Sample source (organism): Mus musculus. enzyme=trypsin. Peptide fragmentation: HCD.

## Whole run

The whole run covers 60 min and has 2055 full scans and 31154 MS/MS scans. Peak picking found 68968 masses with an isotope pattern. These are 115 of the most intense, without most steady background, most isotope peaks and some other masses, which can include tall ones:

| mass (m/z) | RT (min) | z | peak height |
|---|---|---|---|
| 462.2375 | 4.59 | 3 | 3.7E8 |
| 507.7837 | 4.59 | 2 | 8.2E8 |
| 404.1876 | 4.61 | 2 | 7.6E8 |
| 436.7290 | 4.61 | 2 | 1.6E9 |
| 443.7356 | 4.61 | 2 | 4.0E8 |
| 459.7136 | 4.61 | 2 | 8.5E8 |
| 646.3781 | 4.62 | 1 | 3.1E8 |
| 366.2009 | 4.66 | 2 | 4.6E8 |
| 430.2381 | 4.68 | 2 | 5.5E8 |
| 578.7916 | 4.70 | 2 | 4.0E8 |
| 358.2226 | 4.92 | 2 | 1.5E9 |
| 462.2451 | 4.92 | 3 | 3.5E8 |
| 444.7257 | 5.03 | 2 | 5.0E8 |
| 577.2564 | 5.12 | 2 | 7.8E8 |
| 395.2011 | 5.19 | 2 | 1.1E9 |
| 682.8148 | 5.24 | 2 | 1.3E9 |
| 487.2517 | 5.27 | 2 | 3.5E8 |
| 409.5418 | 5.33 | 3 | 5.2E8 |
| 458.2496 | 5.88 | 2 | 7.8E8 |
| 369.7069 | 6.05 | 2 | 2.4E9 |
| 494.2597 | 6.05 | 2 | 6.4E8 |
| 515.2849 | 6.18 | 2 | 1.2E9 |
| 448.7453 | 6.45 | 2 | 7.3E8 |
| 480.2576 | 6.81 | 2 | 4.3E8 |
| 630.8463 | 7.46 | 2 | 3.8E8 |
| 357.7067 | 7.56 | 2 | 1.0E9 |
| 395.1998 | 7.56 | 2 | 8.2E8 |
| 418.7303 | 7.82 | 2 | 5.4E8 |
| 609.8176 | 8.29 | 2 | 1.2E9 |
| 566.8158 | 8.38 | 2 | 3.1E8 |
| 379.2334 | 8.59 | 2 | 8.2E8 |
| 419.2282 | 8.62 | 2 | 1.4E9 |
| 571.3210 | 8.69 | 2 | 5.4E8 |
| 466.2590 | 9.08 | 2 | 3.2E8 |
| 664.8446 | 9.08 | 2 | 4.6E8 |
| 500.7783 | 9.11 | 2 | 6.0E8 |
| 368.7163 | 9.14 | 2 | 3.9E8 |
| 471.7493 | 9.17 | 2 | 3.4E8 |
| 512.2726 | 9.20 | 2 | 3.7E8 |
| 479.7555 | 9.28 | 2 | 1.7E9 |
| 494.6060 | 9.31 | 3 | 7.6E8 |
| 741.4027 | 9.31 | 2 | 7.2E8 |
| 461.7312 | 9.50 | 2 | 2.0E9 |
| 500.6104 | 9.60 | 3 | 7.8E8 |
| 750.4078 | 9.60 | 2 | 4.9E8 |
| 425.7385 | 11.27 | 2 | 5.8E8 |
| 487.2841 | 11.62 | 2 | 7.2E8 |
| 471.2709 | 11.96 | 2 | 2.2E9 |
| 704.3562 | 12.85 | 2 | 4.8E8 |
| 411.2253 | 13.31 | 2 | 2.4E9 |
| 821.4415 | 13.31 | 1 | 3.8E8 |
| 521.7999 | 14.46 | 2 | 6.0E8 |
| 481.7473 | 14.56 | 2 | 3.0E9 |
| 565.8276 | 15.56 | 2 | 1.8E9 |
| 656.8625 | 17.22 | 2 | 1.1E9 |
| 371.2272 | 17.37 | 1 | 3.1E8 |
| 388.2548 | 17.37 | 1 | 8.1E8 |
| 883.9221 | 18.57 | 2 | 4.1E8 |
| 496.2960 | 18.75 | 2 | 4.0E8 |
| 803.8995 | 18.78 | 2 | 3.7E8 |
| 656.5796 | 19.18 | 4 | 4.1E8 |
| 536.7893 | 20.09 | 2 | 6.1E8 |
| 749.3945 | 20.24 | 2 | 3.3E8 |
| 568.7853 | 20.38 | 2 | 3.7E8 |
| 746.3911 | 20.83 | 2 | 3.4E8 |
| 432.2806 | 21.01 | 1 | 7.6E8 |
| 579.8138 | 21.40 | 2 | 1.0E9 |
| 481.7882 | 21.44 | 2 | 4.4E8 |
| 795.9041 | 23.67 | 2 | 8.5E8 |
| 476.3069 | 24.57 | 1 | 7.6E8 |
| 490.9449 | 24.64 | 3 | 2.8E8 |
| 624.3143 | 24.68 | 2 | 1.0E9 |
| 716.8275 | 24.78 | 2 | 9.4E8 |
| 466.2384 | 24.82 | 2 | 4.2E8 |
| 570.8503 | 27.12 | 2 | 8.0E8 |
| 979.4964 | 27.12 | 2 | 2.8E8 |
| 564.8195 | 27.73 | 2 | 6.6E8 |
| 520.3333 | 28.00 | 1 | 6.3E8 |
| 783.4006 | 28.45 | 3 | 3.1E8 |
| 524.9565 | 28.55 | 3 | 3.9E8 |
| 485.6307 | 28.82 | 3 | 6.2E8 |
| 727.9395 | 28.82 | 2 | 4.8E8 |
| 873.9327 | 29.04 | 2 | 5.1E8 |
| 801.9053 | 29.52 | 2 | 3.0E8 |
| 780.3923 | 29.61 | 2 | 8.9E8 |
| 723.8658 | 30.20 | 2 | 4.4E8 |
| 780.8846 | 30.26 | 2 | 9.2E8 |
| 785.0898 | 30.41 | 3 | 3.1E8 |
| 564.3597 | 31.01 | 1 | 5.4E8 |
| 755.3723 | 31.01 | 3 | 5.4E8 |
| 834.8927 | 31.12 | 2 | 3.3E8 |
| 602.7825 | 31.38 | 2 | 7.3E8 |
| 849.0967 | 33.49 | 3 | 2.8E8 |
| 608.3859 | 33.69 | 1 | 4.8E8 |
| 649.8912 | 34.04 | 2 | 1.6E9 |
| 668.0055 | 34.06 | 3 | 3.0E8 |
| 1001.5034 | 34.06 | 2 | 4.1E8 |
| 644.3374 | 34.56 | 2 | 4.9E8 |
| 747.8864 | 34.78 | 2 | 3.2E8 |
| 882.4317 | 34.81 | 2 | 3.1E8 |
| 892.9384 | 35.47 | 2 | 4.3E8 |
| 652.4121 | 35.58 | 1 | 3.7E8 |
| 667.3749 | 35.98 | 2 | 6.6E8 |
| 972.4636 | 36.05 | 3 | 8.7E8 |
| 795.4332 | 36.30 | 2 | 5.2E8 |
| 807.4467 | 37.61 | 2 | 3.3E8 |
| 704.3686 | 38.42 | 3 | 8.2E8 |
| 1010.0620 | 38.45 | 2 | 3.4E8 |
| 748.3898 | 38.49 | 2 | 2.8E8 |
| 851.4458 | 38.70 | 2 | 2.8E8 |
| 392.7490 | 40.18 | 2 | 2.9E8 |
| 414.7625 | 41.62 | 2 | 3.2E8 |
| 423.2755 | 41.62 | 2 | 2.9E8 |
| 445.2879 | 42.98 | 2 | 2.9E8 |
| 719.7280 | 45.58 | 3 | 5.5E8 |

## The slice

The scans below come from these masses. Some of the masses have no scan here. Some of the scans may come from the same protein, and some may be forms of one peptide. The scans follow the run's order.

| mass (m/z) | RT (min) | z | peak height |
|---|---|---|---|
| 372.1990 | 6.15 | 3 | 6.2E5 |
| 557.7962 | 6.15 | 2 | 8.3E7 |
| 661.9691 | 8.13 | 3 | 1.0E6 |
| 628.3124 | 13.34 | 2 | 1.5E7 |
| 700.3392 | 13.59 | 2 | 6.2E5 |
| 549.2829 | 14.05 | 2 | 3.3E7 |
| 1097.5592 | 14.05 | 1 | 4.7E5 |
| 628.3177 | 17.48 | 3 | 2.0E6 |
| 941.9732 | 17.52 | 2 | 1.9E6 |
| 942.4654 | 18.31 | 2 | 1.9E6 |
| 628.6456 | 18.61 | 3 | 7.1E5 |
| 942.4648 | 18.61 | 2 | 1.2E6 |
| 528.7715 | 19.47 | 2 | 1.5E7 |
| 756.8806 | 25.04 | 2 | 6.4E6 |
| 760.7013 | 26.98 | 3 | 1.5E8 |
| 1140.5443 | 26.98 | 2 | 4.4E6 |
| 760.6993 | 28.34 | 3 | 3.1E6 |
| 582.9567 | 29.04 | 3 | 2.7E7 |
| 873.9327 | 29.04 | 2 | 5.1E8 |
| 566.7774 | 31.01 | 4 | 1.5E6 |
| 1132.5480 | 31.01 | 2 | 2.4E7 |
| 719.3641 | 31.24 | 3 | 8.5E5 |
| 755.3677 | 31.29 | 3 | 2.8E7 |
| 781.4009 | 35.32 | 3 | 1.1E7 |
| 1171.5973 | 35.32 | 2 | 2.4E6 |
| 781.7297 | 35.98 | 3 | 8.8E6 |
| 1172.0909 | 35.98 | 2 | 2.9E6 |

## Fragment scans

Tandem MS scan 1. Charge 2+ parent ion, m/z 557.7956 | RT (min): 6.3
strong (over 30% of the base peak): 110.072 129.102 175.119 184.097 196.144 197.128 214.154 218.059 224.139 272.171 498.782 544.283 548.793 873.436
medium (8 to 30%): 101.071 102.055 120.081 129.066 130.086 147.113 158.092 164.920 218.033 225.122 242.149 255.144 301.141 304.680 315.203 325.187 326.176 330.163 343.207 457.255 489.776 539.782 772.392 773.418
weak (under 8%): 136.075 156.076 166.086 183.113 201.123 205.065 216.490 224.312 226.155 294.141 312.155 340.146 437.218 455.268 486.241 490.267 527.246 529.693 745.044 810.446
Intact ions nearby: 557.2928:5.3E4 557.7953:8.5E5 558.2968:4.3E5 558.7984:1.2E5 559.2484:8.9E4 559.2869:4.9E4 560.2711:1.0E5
Explained peaks: a1 = 101.071; y1-NH3 = 158.092; y1 = 175.119; a2 = 214.154; b2-H2O = 224.139; b2-NH3 = 225.122; b2 = 242.149; y2-NH3 = 255.144; y2 = 272.171; int(TK(succ)-H2O) = 312.155; a3 = 315.203; b3-H2O = 325.187; b3-NH3 = 326.176; int(TK(succ)) = 330.163; y3 = 343.207; y7++ = 437.218; y4 = 457.255; y5 = 544.283; precursor-H2O++ = 548.793; b6 = 772.392; y7 = 873.436
Suggested sequence: QLTK(succ)SNAPR
Match confidence: 0.99

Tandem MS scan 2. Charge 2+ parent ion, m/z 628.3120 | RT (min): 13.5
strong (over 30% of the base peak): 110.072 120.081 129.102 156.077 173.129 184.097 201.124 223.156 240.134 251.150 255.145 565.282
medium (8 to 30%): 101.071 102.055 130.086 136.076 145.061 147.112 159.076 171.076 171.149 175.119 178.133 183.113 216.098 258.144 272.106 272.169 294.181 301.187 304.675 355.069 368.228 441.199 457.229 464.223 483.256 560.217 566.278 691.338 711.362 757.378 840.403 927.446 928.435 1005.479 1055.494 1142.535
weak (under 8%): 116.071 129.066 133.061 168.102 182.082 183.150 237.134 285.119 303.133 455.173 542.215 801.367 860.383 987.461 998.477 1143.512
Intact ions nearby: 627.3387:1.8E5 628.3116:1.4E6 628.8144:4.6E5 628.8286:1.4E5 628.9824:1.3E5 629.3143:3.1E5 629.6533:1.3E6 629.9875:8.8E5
Explained peaks: int(GA-CO) = 101.071; imm. E = 102.055; imm. H = 110.072; int(GA) = 129.066; int(SG) = 145.061; y1 = 156.077; int(AS) = 159.076; a2 = 173.129; b2-H2O = 183.113; b2 = 201.124; int(SGA) = 216.098; y2-H2O = 237.134; b3-H2O = 240.134; y2 = 255.145; b3 = 258.144; y3 = 368.228; int(K(succ)DI) = 457.229; y7++ = 464.223; y4 = 483.256; int(SEK(succ)D) = 560.217; y5 = 711.362; y6 = 840.403; y7 = 927.446; y8 = 998.477; y9 = 1055.494; y10 = 1142.535
Suggested sequence: ISGASEK(succ)DIVH
Match confidence: 0.90

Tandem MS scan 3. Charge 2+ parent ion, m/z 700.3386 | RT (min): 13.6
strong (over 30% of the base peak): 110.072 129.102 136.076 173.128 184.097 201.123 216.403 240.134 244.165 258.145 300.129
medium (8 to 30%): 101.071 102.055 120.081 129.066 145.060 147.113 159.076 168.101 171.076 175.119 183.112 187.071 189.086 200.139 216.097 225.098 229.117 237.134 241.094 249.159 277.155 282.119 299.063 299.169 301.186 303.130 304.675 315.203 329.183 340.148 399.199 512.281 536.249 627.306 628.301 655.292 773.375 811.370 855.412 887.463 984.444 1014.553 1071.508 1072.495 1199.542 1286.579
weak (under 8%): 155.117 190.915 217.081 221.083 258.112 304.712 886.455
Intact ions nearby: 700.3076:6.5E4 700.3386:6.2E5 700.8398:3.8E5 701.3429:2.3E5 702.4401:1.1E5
Relative to scan 2, this peptide measures about 144.05 Da heavier. Recurring here: that scan's b2 and b3. Shifted by that mass: that scan's y1 to 300.129 (y3 here), y2 to 399.199 (y4 here), y3 to 512.281 (y5 here), y4 to 627.306 (y6 here), y5 to 855.412 (y7 here).
Explained peaks: int(GA-CO) = 101.071; imm. E = 102.055; imm. H = 110.072; int(GA) = 129.066; y2-H2O = 145.060; int(AS) = 159.076; a2 = 173.128; b2-H2O = 183.112; int(SE-CO) = 189.086; b2 = 201.123; int(SGA) = 216.097; int(SE) = 217.081; int(HS) = 225.098; int(DI) = 229.117; int(VH) = 237.134; b3-H2O = 240.134; b3 = 258.145; y3-H2O = 282.119; y3 = 300.129; a4 = 301.186; int(SGAS) = 303.130; b4 = 329.183; y4 = 399.199; y5 = 512.281; y9++ = 536.249; y6 = 627.306; b7 = 773.375; y7 = 855.412; y8 = 984.444; y9 = 1071.508; y11 = 1199.542; y12 = 1286.579
Suggested sequence: ISGASEK(succ)DIVHSG
Match confidence: 0.90

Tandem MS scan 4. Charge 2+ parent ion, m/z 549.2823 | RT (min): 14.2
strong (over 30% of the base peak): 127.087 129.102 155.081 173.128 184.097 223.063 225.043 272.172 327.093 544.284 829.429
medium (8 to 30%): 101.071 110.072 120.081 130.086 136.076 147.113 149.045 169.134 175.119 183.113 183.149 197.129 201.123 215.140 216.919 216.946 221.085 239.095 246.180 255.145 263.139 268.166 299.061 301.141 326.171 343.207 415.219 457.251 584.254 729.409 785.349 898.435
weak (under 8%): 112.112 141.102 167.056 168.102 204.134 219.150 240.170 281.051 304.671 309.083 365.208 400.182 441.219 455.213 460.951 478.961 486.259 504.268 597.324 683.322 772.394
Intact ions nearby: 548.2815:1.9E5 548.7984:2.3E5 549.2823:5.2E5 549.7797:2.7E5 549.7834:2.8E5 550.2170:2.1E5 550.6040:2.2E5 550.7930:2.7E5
Compared with scan 1, this peptide measures about 17.03 Da lighter. Shared peaks include scan 1's y1, y2, y3, y4 and y5.
Explained peaks: imm. Q = 101.071; y1 = 175.119; a2 = 197.129; y2-NH3 = 255.145; y2 = 272.172; b3 = 326.171; y3 = 343.207; y4 = 457.251; y5 = 544.284; y6 = 772.394
Suggested sequence: (pyro)-QLTK(succ)SNAPR
Match confidence: 0.99

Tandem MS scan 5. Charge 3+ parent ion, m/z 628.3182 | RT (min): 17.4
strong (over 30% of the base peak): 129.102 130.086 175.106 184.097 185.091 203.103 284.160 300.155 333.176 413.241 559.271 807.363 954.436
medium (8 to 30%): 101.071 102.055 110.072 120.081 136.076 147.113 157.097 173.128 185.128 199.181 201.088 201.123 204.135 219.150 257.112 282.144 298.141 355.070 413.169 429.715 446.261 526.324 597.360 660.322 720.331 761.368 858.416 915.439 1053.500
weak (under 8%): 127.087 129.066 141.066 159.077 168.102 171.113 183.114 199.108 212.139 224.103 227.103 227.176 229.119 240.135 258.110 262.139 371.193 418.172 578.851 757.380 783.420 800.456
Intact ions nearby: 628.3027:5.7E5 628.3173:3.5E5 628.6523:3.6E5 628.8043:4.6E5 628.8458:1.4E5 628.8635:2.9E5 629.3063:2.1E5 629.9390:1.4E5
Explained peaks: imm. E = 102.055; y1-H2O = 129.102; y1-NH3 = 130.086; y1 = 147.113; int(AEG) = 258.110; y2 = 262.139; b2-H2O = 282.144; int(PEA) = 298.141; b2 = 300.155; y3 = 333.176; int(IAEG) = 371.193; int(PEAD) = 413.169; b3 = 413.241; y8++ = 429.715; b4 = 526.324; y5 = 559.271; b5 = 597.360; y6 = 660.322; y7 = 761.368; b7 = 783.420; y8 = 858.416; y9 = 915.439
Suggested sequence: AK(succ)IIAEGANGPTTPEADK
Match confidence: 0.99
Probable second peptide in the scan: TTVFSC(cam)NLGEK, charge 2, m/z 628.30; its peaks: b2 = 203.103; y4 = 446.261; y6 = 720.331; y7 = 807.363; y8 = 954.436; y9 = 1053.500

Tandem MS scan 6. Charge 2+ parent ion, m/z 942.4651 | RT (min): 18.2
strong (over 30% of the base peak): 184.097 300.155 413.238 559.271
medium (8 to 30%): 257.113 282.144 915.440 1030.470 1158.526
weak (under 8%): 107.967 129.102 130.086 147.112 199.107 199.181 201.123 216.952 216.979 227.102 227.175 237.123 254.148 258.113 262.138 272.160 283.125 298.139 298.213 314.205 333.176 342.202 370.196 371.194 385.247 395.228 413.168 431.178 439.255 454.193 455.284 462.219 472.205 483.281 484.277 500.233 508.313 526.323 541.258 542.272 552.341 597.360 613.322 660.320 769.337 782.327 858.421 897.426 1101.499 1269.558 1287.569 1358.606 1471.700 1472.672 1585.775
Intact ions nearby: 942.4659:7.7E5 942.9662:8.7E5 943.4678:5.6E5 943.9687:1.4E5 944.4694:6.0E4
Compared with scan 5, the neutral mass is about 0.98 Da heavier. Shared peaks include scan 5's b5, y1, y2, y3, y5, y6, y8 and y9.
Explained peaks: y1-H2O = 129.102; y1-NH3 = 130.086; y1 = 147.112; int(PT) = 199.107; int(II-CO) = 199.181; int(PE) = 227.102; int(II) = 227.175; y2 = 262.138; a2 = 272.160; b2-H2O = 282.144; b2-NH3 = 283.125; int(PEA) = 298.139; int(IIA) = 298.213; b2 = 300.155; int(K(succ)I-CO) = 314.205; y3 = 333.176; int(K(succ)I) = 342.202; int(IAEG) = 371.194; a3 = 385.247; b3-H2O = 395.228; int(PEAD) = 413.168; b3 = 413.238; int(K(succ)II) = 455.284; y4 = 462.219; b4-H2O = 508.313; b4 = 526.323; y5-H2O = 541.258; y5 = 559.271; b5 = 597.360; y6 = 660.320; y8 = 858.421; y9-H2O = 897.426; y9 = 915.440; y10 = 1030.470; y11 = 1101.499; y12 = 1158.526; y13-H2O = 1269.558; y13 = 1287.569; y14 = 1358.606; y15 = 1471.700
Suggested sequence: AK(succ)IIAEGAN(deam)GPTTPEADK
Match confidence: 0.90

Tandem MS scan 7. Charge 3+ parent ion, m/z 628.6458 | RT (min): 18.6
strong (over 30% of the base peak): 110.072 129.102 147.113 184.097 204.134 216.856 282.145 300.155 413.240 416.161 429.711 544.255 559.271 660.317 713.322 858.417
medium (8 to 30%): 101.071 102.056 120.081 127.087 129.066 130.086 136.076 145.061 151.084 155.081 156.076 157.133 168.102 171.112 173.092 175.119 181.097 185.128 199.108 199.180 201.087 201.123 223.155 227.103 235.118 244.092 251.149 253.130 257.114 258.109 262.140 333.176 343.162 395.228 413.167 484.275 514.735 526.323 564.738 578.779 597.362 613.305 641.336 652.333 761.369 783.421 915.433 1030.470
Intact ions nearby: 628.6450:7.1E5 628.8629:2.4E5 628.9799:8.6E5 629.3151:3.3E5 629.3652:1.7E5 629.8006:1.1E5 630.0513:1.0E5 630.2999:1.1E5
Same neutral mass as scan 6, at another charge and at about the same time. Recurring here: that scan's y1, y2, y3, y5, y6, y8, y9 and y10.
Explained peaks: imm. E = 102.056; y1-H2O = 129.102; y1-NH3 = 130.086; y1 = 147.113; int(GAN(deam)) = 244.092; int(AEG) = 258.109; y2 = 262.140; b2-H2O = 282.145; b2 = 300.155; y3 = 333.176; b3-H2O = 395.228; int(PEAD) = 413.167; b3 = 413.240; y8++ = 429.711; b4 = 526.323; y5 = 559.271; b5 = 597.362; y6 = 660.317; y7 = 761.369; b7 = 783.421; y8 = 858.417; y9 = 915.433; y10 = 1030.470
Suggested sequence: AK(succ)IIAEGAN(deam)GPTTPEADK
Match confidence: 0.90

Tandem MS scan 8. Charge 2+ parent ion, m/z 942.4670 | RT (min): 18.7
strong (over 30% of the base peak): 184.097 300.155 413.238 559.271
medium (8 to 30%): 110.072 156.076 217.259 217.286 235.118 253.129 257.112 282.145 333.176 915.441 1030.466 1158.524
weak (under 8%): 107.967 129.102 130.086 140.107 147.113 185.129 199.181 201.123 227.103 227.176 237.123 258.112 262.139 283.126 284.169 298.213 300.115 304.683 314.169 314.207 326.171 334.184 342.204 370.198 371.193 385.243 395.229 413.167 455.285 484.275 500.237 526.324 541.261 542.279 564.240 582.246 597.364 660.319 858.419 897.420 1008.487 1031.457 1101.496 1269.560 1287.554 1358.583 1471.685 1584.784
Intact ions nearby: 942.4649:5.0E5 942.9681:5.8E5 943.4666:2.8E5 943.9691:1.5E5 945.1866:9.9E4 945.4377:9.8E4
The same precursor as scan 6 and at about the same time. Recurring here: scan 6's y5, y6, y8, y9, y10, y11, y12 and y15.
Explained peaks: y1-H2O = 129.102; y1-NH3 = 130.086; y1 = 147.113; int(IA) = 185.129; int(II-CO) = 199.181; int(PE) = 227.103; int(II) = 227.176; y2 = 262.139; b2-H2O = 282.145; b2-NH3 = 283.126; int(IIA) = 298.213; b2 = 300.155; int(IAE) = 314.169; int(K(succ)I-CO) = 314.207; y3 = 333.176; int(K(succ)I) = 342.204; int(IAEG) = 371.193; a3 = 385.243; b3-H2O = 395.229; int(PEAD) = 413.167; b3 = 413.238; int(K(succ)II) = 455.285; b4 = 526.324; y5-H2O = 541.261; y5 = 559.271; b5 = 597.364; y6 = 660.319; y8 = 858.419; y9 = 915.441; y10 = 1030.466; y11 = 1101.496; y12 = 1158.524; y13-H2O = 1269.560; y15 = 1471.685; y16 = 1584.784
Suggested sequence: AK(succ)IIAEGAN(deam)GPTTPEADK
Match confidence: 0.90

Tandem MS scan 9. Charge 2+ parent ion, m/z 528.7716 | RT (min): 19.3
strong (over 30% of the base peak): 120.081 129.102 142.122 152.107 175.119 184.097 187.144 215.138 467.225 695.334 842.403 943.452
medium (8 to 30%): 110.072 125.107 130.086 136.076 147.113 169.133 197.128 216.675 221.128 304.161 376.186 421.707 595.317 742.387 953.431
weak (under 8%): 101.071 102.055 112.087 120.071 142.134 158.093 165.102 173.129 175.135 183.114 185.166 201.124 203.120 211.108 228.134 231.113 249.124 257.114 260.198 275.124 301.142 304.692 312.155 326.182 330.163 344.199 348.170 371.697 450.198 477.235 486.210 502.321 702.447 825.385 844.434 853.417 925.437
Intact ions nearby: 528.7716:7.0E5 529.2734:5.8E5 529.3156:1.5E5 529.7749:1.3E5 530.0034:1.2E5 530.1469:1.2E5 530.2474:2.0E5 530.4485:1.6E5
Explained peaks: imm. E = 102.055; imm. R-NH3 = 112.087; imm. F = 120.081; imm. Y = 136.076; y1-NH3 = 158.093; y1 = 175.119; a2 = 187.144; b2-H2O = 197.128; b2 = 215.138; int(TF-CO) = 221.128; int(TF-H2O) = 231.113; int(TF) = 249.124; y2 = 304.161; b3-H2O = 344.199; y4++ = 348.170; int(FK(succ)) = 376.186; y5++ = 421.707; y3-NH3 = 450.198; y3 = 467.225; int(TFK(succ)) = 477.235; y4 = 695.334; y5-NH3 = 825.385; y5 = 842.403; y6-H2O = 925.437; y6 = 943.452
Suggested sequence: LTFK(succ)YER
Match confidence: 0.99

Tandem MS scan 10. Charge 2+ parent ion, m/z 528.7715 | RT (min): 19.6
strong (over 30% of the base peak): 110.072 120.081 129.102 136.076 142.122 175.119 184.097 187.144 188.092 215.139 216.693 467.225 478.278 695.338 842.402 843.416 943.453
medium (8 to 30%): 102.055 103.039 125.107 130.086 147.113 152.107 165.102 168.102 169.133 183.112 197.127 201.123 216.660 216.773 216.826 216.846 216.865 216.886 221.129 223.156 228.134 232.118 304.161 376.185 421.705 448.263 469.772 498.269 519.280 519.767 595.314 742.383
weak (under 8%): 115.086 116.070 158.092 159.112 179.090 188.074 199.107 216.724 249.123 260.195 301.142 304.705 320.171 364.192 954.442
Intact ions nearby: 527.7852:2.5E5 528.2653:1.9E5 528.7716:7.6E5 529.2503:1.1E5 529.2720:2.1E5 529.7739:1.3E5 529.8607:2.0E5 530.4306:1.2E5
The same precursor as scan 9 and at about the same time. Shared peaks include that scan's b2, y1, y2, y3, y4, y5, y5++ and y6.
Explained peaks: imm. E = 102.055; imm. F = 120.081; imm. Y = 136.076; y1-NH3 = 158.092; y1 = 175.119; a2 = 187.144; b2-H2O = 197.127; b2 = 215.139; int(TF-CO) = 221.129; int(TF) = 249.123; y2 = 304.161; int(FK(succ)) = 376.185; y5++ = 421.705; y3 = 467.225; precursor-H2O++ = 519.767; y4 = 695.338; y5 = 842.402; y6 = 943.453
Suggested sequence: LTFK(succ)YER
Match confidence: 0.99

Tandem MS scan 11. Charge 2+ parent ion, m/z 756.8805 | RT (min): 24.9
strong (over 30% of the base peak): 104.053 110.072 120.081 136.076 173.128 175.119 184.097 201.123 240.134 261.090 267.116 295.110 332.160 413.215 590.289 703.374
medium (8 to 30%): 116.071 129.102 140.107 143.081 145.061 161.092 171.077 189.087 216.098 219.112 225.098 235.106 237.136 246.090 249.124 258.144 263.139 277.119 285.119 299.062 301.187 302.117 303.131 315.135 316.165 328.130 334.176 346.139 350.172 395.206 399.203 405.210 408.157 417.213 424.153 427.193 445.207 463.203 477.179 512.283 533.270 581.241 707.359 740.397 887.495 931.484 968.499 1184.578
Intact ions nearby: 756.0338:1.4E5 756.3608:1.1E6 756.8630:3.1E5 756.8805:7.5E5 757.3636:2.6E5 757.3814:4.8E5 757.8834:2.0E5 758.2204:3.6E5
Compared with scan 3, this peptide measures about 113.08 Da heavier. The peaks in common include scan 3's b2 and b3. Moved by the same mass: that scan's y3 to 413.215 (y4 here), y4 to 512.283 (y5 here), y6 to 740.397 (y7 here), y7 to 968.499 (y8 here), y9 to 1184.578 (y10 here).
Explained peaks: imm. H = 110.072; a2 = 173.128; b2 = 201.123; int(SGA) = 216.098; b3-H2O = 240.134; b3 = 258.144; int(SGAS) = 303.131; y4-H2O = 395.206; y4 = 413.215; y5 = 512.283; y7 = 740.397; y8 = 968.499; y10 = 1184.578
Suggested sequence: ISGASEK(succ)DIVHSGL
Match confidence: 0.90

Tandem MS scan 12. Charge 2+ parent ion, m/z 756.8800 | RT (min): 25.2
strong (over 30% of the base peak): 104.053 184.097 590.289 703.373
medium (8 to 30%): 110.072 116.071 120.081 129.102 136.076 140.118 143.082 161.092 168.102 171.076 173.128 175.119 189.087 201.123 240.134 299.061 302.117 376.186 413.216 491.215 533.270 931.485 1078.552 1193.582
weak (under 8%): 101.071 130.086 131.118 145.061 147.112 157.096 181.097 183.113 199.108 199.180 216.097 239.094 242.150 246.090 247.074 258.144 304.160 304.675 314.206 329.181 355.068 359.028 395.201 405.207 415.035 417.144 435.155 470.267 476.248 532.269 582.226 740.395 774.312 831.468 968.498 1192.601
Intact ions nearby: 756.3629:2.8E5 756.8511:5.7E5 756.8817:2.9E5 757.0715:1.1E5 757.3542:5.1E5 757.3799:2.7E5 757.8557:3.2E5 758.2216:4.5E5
Explained peaks: imm. H = 110.072; a2 = 173.128; b2-H2O = 183.113; b2 = 201.123; b3-H2O = 240.134; b3 = 258.144; b4 = 329.181; y4-H2O = 395.201; y4 = 413.216; y8-NH3++ = 476.248; y7 = 740.395; y8 = 968.498
Suggested sequence: ISGASEK(succ)DIVHSGL
Match confidence: 0.40

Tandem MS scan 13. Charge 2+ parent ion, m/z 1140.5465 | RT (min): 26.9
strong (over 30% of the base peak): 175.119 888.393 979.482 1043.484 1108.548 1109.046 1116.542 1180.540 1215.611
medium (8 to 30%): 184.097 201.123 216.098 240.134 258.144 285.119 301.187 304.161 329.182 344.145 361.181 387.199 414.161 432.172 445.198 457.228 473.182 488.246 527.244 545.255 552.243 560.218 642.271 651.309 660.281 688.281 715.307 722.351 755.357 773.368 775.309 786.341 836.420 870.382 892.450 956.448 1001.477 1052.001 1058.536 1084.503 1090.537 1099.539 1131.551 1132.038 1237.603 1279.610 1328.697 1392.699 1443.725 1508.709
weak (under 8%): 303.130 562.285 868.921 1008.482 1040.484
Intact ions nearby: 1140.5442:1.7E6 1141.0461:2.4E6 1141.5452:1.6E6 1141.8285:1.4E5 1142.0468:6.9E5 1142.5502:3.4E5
Relative to scan 11, the neutral mass is about 767.33 Da heavier. The peaks in common include scan 11's b2 and b3. Shifted by that mass: that scan's y4 to 1180.540 (y10 here), y5 to 1279.610 (y11 here).
Explained peaks: y1 = 175.119; b2 = 201.123; int(SGA) = 216.098; b3-H2O = 240.134; b3 = 258.144; a4 = 301.187; int(SGAS) = 303.130; y2 = 304.161; b4 = 329.182; int(K(succ)D) = 344.145; y3-CH4SO = 387.199; int(K(succ)DI) = 457.228; y4-CH4SO = 488.246; b6-H2O = 527.244; b6 = 545.255; y4 = 552.243; int(SEK(succ)D) = 560.218; y5-CH4SO = 651.309; y5 = 715.307; y6-CH4SO = 722.351; b7-H2O = 755.357; b7 = 773.368; y6 = 786.341; b8-H2O = 870.382; b8 = 888.393; y8-CH4SO = 892.450; y8 = 956.448; y9-CH4SO = 979.482; b9 = 1001.477; y18-CH4SO++ = 1008.482; y18++ = 1040.484; y9 = 1043.484; precursor-CH4SO++ = 1108.548; precursor-CH4SO++ iso1 = 1109.046; y10-CH4SO = 1116.542; precursor-NH3++ = 1132.038; y10 = 1180.540; y11-CH4SO = 1215.611; b11 = 1237.603; y11 = 1279.610; y12-CH4SO = 1328.697; y12 = 1392.699; y13-CH4SO = 1443.725
Suggested sequence: ISGASEK(succ)DIVHSGLAYTM(ox)ER
Match confidence: 0.99

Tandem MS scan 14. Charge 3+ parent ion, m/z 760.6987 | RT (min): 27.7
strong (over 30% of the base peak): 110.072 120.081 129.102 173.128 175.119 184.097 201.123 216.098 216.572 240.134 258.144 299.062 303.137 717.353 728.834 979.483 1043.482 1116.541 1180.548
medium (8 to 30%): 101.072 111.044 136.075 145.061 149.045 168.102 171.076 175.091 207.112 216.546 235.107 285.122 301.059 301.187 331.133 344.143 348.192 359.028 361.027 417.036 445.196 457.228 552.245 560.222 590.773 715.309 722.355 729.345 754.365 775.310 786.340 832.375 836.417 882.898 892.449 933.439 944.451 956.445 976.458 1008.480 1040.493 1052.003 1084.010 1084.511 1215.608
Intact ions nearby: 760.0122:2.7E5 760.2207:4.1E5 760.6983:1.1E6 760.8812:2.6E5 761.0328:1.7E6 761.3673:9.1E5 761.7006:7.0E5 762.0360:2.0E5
Same neutral mass as scan 13, in a different charge state. Recurring here: that scan's y1, y4, y5, y6, y8, y9, y10 and y18++.
Explained peaks: imm. H = 110.072; imm. Y = 136.075; a2 = 173.128; y1 = 175.119; b2 = 201.123; int(SGA) = 216.098; b3-H2O = 240.134; b3 = 258.144; int(LAY) = 348.192; int(SEK(succ)) = 445.196; int(K(succ)DI) = 457.228; y4 = 552.245; int(SEK(succ)D) = 560.222; y10++ = 590.773; y5 = 715.309; y13++ = 754.365; y6 = 786.340; y8-CH4SO = 892.449; y8 = 956.445; y16++ = 976.458; y9-CH4SO = 979.483; y18++ = 1040.493; y9 = 1043.482; y19-CH4SO++ = 1052.003; y19++ = 1084.010; y19++ iso1 = 1084.511; y10-CH4SO = 1116.541; y10 = 1180.548; y11-CH4SO = 1215.608
Suggested sequence: ISGASEK(succ)DIVHSGLAYTM(ox)ER
Match confidence: 0.99

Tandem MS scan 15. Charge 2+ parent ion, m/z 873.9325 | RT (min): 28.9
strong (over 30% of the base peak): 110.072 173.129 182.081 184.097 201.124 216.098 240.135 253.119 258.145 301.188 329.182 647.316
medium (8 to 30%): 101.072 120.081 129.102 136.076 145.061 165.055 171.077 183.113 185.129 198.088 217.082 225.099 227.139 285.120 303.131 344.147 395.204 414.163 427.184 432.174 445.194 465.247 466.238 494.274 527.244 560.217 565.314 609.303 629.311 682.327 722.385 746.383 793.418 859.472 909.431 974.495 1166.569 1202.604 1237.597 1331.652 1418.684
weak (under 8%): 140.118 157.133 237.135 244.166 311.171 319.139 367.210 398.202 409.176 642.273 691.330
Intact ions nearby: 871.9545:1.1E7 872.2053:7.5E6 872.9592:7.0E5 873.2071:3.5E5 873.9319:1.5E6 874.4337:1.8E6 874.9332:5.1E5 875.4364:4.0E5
Relative to scan 11, the neutral mass is about 234.10 Da heavier. The peaks in common include that scan's b2 and b3. Shifted by that mass: that scan's y4 to 647.316 (y6 here), y5 to 746.383 (y7 here), y7 to 974.495 (y9 here), y8 to 1202.604 (y10 here), y10 to 1418.684 (y12 here).
Explained peaks: imm. H = 110.072; imm. Y = 136.076; int(SG) = 145.061; int(LA-CO) = 157.133; a2 = 173.129; y1 = 182.081; b2-H2O = 183.113; int(LA) = 185.129; int(SGA-H2O) = 198.088; b2 = 201.124; int(SGA) = 216.098; int(SE) = 217.082; int(HS) = 225.099; int(VH) = 237.135; b3-H2O = 240.135; y2 = 253.119; b3 = 258.145; a4 = 301.188; int(SGAS) = 303.131; b4-H2O = 311.171; b4 = 329.182; int(K(succ)D) = 344.147; int(HSGL) = 395.204; b5-H2O = 398.202; int(SEK(succ)-H2O) = 427.184; int(SEK(succ)) = 445.194; int(DIVH) = 465.247; b6-H2O = 527.244; int(SEK(succ)D) = 560.217; y6-H2O = 629.311; y6 = 647.316; b13-H2O++ = 682.327; b13++ = 691.330; y7 = 746.383; y8 = 859.472; y9 = 974.495; y10 = 1202.604; b11 = 1237.597; y11 = 1331.652; y12 = 1418.684
Suggested sequence: ISGASEK(succ)DIVHSGLAY
Match confidence: 0.90

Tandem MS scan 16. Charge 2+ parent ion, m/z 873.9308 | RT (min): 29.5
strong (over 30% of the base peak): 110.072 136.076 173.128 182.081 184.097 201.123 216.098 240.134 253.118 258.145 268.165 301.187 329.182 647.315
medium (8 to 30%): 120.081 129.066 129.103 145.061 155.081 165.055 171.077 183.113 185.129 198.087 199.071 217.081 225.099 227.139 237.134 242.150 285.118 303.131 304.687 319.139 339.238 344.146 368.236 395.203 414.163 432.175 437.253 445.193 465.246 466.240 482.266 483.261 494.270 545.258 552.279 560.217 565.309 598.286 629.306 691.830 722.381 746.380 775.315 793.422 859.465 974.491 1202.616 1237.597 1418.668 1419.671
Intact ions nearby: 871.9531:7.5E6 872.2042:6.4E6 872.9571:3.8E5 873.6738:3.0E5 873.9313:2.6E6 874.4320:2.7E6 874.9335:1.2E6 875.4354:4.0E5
The same precursor as scan 15. Shared peaks include scan 15's y1, y2, y6, y7, y8, y9, y10 and y12.
Explained peaks: imm. H = 110.072; int(GA) = 129.066; imm. Y = 136.076; int(SG) = 145.061; a2 = 173.128; y1 = 182.081; b2-H2O = 183.113; int(LA) = 185.129; int(SGA-H2O) = 198.087; int(SE-H2O) = 199.071; b2 = 201.123; int(SGA) = 216.098; int(SE) = 217.081; int(HS) = 225.099; int(VH) = 237.134; b3-H2O = 240.134; int(GLA) = 242.150; y2 = 253.118; b3 = 258.145; a4 = 301.187; int(SGAS) = 303.131; b4 = 329.182; int(K(succ)D) = 344.146; int(HSGL) = 395.203; int(IVHS) = 437.253; int(SEK(succ)) = 445.193; int(DIVH) = 465.246; b6 = 545.258; int(SEK(succ)D) = 560.217; y6-H2O = 629.306; y6 = 647.315; y7 = 746.380; y8 = 859.465; y9 = 974.491; y10 = 1202.616; b11 = 1237.597; y12 = 1418.668; y12 iso1 = 1419.671
Suggested sequence: ISGASEK(succ)DIVHSGLAY
Match confidence: 0.90

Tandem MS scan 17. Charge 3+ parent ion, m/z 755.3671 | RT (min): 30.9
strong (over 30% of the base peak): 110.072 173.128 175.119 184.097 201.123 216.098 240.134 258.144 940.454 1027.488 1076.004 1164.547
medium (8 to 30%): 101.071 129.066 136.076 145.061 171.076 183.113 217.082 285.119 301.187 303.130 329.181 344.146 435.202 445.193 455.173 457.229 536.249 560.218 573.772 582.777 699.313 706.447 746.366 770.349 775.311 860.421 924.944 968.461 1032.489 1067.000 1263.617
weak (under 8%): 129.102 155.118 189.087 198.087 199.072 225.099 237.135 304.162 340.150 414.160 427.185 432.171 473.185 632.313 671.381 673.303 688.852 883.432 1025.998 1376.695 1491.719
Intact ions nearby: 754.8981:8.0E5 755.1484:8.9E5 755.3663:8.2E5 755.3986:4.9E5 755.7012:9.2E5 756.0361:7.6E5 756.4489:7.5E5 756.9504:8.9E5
Relative to scan 14, the neutral mass is about 15.99 Da lighter. The peaks in common include scan 14's b2, b3 and y1. Moved by the same mass: that scan's y4 to 536.249, y5 to 699.313, y6 to 770.349, y8 to 940.454, y9 to 1027.488.
Explained peaks: int(GA-CO) = 101.071; imm. H = 110.072; int(GA) = 129.066; imm. Y = 136.076; int(SG) = 145.061; a2 = 173.128; y1 = 175.119; b2-H2O = 183.113; int(SE-CO) = 189.087; int(SGA-H2O) = 198.087; int(SE-H2O) = 199.072; b2 = 201.123; int(SGA) = 216.098; int(SE) = 217.082; int(HS) = 225.099; int(VH) = 237.135; b3-H2O = 240.134; b3 = 258.144; a4 = 301.187; int(SGAS) = 303.130; y2 = 304.162; b4 = 329.181; int(K(succ)D) = 344.146; int(SEK(succ)-H2O) = 427.185; y3 = 435.202; int(SEK(succ)) = 445.193; int(K(succ)DI) = 457.229; int(EK(succ)D) = 473.185; y4 = 536.249; int(SEK(succ)D) = 560.218; y10-H2O++ = 573.772; y10++ = 582.777; y11++ = 632.313; y12++ = 688.852; y5 = 699.313; y13++ = 746.366; y6 = 770.349; y14++ = 860.421; y7 = 883.432; y15++ = 924.944; y8 = 940.454; y16++ = 968.461; y9 = 1027.488; y18++ = 1032.489; y19-H2O++ = 1067.000; y19++ = 1076.004; y10 = 1164.547; y11 = 1263.617; y12 = 1376.695; y13 = 1491.719
Suggested sequence: ISGASEK(succ)DIVHSGLAYTMER
Match confidence: 0.99

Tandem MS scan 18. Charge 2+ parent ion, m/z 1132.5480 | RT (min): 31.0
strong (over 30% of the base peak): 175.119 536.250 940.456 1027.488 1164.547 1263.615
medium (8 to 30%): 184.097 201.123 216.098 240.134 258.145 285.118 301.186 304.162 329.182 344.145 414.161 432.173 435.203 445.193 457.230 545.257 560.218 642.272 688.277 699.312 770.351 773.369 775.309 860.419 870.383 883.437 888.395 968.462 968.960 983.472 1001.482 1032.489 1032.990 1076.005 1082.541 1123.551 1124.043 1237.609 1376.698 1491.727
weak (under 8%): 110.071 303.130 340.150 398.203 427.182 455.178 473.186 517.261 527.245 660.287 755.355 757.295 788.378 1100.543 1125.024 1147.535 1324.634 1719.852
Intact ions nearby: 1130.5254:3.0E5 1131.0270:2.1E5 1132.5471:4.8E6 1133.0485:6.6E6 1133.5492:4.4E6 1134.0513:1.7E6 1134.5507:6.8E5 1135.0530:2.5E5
Same neutral mass as scan 17, at another charge and at about the same time. The peaks in common include that scan's y10, y11, y12, y13, y14++, y16++, y18++ and y19++.
Explained peaks: imm. H = 110.071; y1 = 175.119; b2 = 201.123; int(SGA) = 216.098; b3-H2O = 240.134; b3 = 258.145; a4 = 301.186; int(SGAS) = 303.130; y2 = 304.162; b4 = 329.182; int(K(succ)D) = 344.145; b5-H2O = 398.203; int(SEK(succ)-H2O) = 427.182; y3 = 435.203; int(SEK(succ)) = 445.193; int(EK(succ)D-H2O) = 455.178; int(K(succ)DI) = 457.230; int(EK(succ)D) = 473.186; a6 = 517.261; b6-H2O = 527.245; y4 = 536.250; b6 = 545.257; int(SEK(succ)D) = 560.218; y5 = 699.312; b7-H2O = 755.355; y6 = 770.351; b7 = 773.369; y14++ = 860.419; b8-H2O = 870.383; y7 = 883.437; b8 = 888.395; y8 = 940.456; y16++ = 968.462; y16++ iso1 = 968.960; b9-H2O = 983.472; b9 = 1001.482; y9 = 1027.488; y18++ = 1032.489; y18++ iso1 = 1032.990; y19++ = 1076.005; b10-H2O = 1082.541; b10 = 1100.543; precursor-H2O++ = 1123.551; precursor-NH3++ = 1124.043; y10 = 1164.547; b11 = 1237.609; y11 = 1263.615; b12 = 1324.634; y12 = 1376.698; y13 = 1491.727; y14 = 1719.852
Suggested sequence: ISGASEK(succ)DIVHSGLAYTMER
Match confidence: 0.99

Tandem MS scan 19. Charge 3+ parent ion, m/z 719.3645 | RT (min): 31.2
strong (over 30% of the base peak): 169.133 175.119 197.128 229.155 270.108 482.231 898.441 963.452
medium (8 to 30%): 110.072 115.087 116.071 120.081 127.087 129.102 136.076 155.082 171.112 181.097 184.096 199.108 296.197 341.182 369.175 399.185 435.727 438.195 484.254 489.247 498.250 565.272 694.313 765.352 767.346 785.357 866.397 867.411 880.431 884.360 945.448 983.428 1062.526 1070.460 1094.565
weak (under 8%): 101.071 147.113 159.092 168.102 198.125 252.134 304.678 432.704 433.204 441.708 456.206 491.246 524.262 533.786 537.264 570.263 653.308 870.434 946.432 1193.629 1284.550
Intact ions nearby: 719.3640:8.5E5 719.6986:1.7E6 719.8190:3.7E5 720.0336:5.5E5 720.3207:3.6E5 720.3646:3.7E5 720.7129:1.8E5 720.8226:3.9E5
Explained peaks: imm. Q = 101.071; imm. H = 110.072; imm. F = 120.081; int(PV-CO) = 169.133; int(PT-CO) = 171.112; y1 = 175.119; int(PT-H2O) = 181.097; int(PV) = 197.128; int(PT) = 199.108; int(PVV) = 296.197; int(PTAE) = 399.185; b3 = 433.204; y8++ = 482.231; b9-H2O++ = 489.247; b9++ = 498.250; y4 = 565.272; b4 = 570.263; y5 = 694.313; y6 = 765.352; b7-H2O = 767.346; b7 = 785.357; y7 = 866.397; b8-H2O = 880.431; b8 = 898.441; y8-H2O = 945.448; y8-NH3 = 946.432; y8 = 963.452; y9 = 1062.526; b10 = 1094.565; b11 = 1193.629
Suggested sequence: FGK(succ)HGGTIPVVPTAEFQDR
Match confidence: 0.99

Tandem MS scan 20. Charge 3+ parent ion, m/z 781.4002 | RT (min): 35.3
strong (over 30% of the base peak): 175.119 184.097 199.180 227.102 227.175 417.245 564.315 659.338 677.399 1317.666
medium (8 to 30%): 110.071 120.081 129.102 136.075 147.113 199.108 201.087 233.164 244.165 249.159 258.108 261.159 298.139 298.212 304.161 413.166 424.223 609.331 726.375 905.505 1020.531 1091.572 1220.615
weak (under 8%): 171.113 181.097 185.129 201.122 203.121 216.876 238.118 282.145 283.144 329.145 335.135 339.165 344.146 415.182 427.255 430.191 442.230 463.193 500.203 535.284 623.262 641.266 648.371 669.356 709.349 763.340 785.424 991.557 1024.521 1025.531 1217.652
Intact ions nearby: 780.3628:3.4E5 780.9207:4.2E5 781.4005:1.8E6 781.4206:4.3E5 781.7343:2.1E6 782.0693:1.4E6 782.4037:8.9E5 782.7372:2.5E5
Explained peaks: imm. F = 120.081; int(PT-CO) = 171.113; y1 = 175.119; int(PT-H2O) = 181.097; int(IA) = 185.129; int(PT) = 199.108; a2 = 199.180; int(AE) = 201.087; int(PE) = 227.102; b2 = 227.175; int(IF-CO) = 233.164; int(AEG) = 258.108; int(IF) = 261.159; int(PEA) = 298.139; b3 = 298.212; y2 = 304.161; int(AEGA) = 329.145; int(DK(succ)) = 344.146; int(PEAD) = 413.166; int(ADK(succ)) = 415.182; y3 = 417.245; b4 = 427.255; y4 = 564.315; y10++ = 659.338; b7 = 669.356; y5 = 677.399; b8-NH3 = 709.349; b8 = 726.375; y6 = 905.505; y7 = 1020.531; b11 = 1025.531; y8 = 1091.572; y9 = 1220.615; y10 = 1317.666
Suggested sequence: IIAEGANGPTTPEADK(succ)IFLER
Match confidence: 0.99

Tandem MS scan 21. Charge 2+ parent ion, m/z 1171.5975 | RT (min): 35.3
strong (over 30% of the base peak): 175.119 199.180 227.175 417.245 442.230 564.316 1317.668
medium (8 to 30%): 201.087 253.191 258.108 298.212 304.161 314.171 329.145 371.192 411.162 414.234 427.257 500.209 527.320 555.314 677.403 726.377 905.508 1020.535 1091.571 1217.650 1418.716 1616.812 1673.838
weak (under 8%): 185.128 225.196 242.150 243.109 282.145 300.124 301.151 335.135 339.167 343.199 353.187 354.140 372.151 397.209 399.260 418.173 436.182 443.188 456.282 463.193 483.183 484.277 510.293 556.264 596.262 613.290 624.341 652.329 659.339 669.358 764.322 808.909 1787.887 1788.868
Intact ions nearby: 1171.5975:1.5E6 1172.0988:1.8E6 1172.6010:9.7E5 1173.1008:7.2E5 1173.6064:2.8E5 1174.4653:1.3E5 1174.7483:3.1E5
Same neutral mass as scan 20, at another charge and at about the same time. The peaks in common include scan 20's y3, y4, y5, y6, y7, y8, y10 and y10++.
Explained peaks: y1 = 175.119; int(IA) = 185.128; a2 = 199.180; int(AE) = 201.087; b2 = 227.175; int(GAN) = 243.109; int(AEG) = 258.108; b3 = 298.212; y2 = 304.161; int(IAE) = 314.171; int(AEGA) = 329.145; int(IAEG) = 371.192; int(EGAN) = 372.151; int(PTTP) = 397.209; a4 = 399.260; y3 = 417.245; b4 = 427.257; a5 = 456.282; b5 = 484.277; a6 = 527.320; b6 = 555.314; y4 = 564.316; b7-NH3 = 652.329; y10++ = 659.339; b7 = 669.358; y5 = 677.403; b8 = 726.377; y13++ = 808.909; y6 = 905.508; y7 = 1020.535; y8 = 1091.571; y10 = 1317.668; y11 = 1418.716; y13 = 1616.812; y14 = 1673.838; y15 = 1787.887
Suggested sequence: IIAEGANGPTTPEADK(succ)IFLER
Match confidence: 0.99

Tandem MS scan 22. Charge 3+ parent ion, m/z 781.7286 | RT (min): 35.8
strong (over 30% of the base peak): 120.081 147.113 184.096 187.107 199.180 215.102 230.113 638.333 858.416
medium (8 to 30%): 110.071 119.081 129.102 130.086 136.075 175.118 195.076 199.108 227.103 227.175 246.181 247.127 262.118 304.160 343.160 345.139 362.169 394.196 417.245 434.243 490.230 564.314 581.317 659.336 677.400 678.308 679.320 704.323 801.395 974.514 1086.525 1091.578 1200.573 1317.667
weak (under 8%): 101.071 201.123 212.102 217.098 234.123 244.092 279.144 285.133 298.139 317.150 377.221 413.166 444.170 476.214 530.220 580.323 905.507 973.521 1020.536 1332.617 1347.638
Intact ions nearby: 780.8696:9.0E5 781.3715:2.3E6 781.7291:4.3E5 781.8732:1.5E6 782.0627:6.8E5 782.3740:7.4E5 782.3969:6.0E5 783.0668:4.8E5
Relative to scan 21, this peptide measures about 0.98 Da heavier. Recurring here: scan 21's y3, y4, y5, y6, y7, y8, y10 and y10++.
Explained peaks: imm. F = 120.081; y1 = 175.118; a2 = 199.180; b2 = 227.175; int(GAN(deam)) = 244.092; int(PEA) = 298.139; y2 = 304.160; int(PEAD) = 413.166; y3 = 417.245; y4 = 564.314; y10++ = 659.336; y5 = 677.400; y6 = 905.507; y7 = 1020.536; y8 = 1091.578; y10 = 1317.667
Suggested sequence: IIAEGAN(deam)GPTTPEADK(succ)IFLER
Match confidence: 0.90

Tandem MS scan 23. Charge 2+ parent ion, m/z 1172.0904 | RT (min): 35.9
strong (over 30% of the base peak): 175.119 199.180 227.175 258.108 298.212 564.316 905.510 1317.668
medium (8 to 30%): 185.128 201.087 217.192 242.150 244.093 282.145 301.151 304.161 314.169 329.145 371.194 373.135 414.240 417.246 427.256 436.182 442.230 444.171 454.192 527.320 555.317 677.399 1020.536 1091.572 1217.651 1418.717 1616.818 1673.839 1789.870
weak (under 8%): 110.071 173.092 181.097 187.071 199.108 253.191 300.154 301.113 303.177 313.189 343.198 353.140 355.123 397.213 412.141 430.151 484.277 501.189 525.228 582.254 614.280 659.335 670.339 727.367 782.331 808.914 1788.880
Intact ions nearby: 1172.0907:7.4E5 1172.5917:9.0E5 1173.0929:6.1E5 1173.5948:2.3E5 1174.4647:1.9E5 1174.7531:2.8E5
Same neutral mass as scan 22, at another charge and at about the same time. Recurring here: that scan's y3, y4, y5, y6, y7, y8, y10 and y10++.
Explained peaks: int(AE-CO) = 173.092; y1 = 175.119; int(PT-H2O) = 181.097; int(IA) = 185.128; int(EG) = 187.071; int(PT) = 199.108; a2 = 199.180; int(AE) = 201.087; b2 = 227.175; int(GAN(deam)) = 244.093; int(AEG) = 258.108; int(PTT-H2O) = 282.145; b3 = 298.212; int(PTT) = 300.154; int(GAN(deam)G) = 301.113; y2 = 304.161; int(IAE) = 314.169; int(AEGA) = 329.145; int(IAEG) = 371.194; int(EGAN(deam)) = 373.135; y3 = 417.246; b4 = 427.256; b5 = 484.277; a6 = 527.320; b6 = 555.317; y4 = 564.316; y10++ = 659.335; b7 = 670.339; y5 = 677.399; b8 = 727.367; y13++ = 808.914; y6 = 905.510; y7 = 1020.536; y8 = 1091.572; y10 = 1317.668; y11 = 1418.717; y13 = 1616.818; y14 = 1673.839; y15 = 1788.880; y15 iso1 = 1789.870
Suggested sequence: IIAEGAN(deam)GPTTPEADK(succ)IFLER
Match confidence: 0.90

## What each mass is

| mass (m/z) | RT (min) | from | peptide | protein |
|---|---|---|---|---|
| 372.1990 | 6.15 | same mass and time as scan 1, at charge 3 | QLTK(succ)SNAPR | Glud1 |
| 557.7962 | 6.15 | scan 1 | QLTK(succ)SNAPR | Glud1 |
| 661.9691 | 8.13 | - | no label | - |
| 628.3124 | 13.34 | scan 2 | ISGASEK(succ)DIVH | Glud1 |
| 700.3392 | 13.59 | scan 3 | ISGASEK(succ)DIVHSG | Glud1 |
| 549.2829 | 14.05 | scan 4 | (pyro)-QLTK(succ)SNAPR | Glud1 |
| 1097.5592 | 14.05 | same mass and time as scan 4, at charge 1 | (pyro)-QLTK(succ)SNAPR | Glud1 |
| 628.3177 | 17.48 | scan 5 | AK(succ)IIAEGANGPTTPEADK | Glud1 |
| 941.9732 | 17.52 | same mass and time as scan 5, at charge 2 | AK(succ)IIAEGANGPTTPEADK | Glud1 |
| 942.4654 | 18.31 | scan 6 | AK(succ)IIAEGAN(deam)GPTTPEADK | Glud1 |
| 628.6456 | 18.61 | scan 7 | AK(succ)IIAEGAN(deam)GPTTPEADK | Glud1 |
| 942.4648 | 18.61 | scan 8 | AK(succ)IIAEGAN(deam)GPTTPEADK | Glud1 |
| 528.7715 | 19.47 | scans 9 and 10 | LTFK(succ)YER | Glud1 |
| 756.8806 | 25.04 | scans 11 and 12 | ISGASEK(succ)DIVHSGL | Glud1 |
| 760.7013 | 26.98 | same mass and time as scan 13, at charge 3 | ISGASEK(succ)DIVHSGLAYTM(ox)ER | Glud1 |
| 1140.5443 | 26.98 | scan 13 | ISGASEK(succ)DIVHSGLAYTM(ox)ER | Glud1 |
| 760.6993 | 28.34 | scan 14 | ISGASEK(succ)DIVHSGLAYTM(ox)ER | Glud1 |
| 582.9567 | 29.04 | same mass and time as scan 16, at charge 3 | ISGASEK(succ)DIVHSGLAY | Glud1 |
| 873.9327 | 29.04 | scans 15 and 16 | ISGASEK(succ)DIVHSGLAY | Glud1 |
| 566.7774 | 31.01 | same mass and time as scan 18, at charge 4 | ISGASEK(succ)DIVHSGLAYTMER | Glud1 |
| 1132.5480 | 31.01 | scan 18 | ISGASEK(succ)DIVHSGLAYTMER | Glud1 |
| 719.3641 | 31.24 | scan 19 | FGK(succ)HGGTIPVVPTAEFQDR | Glud1 |
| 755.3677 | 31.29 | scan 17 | ISGASEK(succ)DIVHSGLAYTMER | Glud1 |
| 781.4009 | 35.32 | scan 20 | IIAEGANGPTTPEADK(succ)IFLER | Glud1 |
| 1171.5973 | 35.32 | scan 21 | IIAEGANGPTTPEADK(succ)IFLER | Glud1 |
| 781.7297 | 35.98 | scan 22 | IIAEGAN(deam)GPTTPEADK(succ)IFLER | Glud1 |
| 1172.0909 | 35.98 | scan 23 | IIAEGAN(deam)GPTTPEADK(succ)IFLER | Glud1 |

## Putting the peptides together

- Scans 1, 2, 3, 4, 5, 6, 7, 8, 9, 10, 11, 13, 14, 15, 16, 17, 18, 19, 20, 21, 22 and 23: 10 peptides of Glutamate dehydrogenase 1, mitochondrial (Glud1, P26443). These scans cover residues 387-395, 398-420, 454-460 and 478-516 of its 558 residues. Scan 12 may belong here too.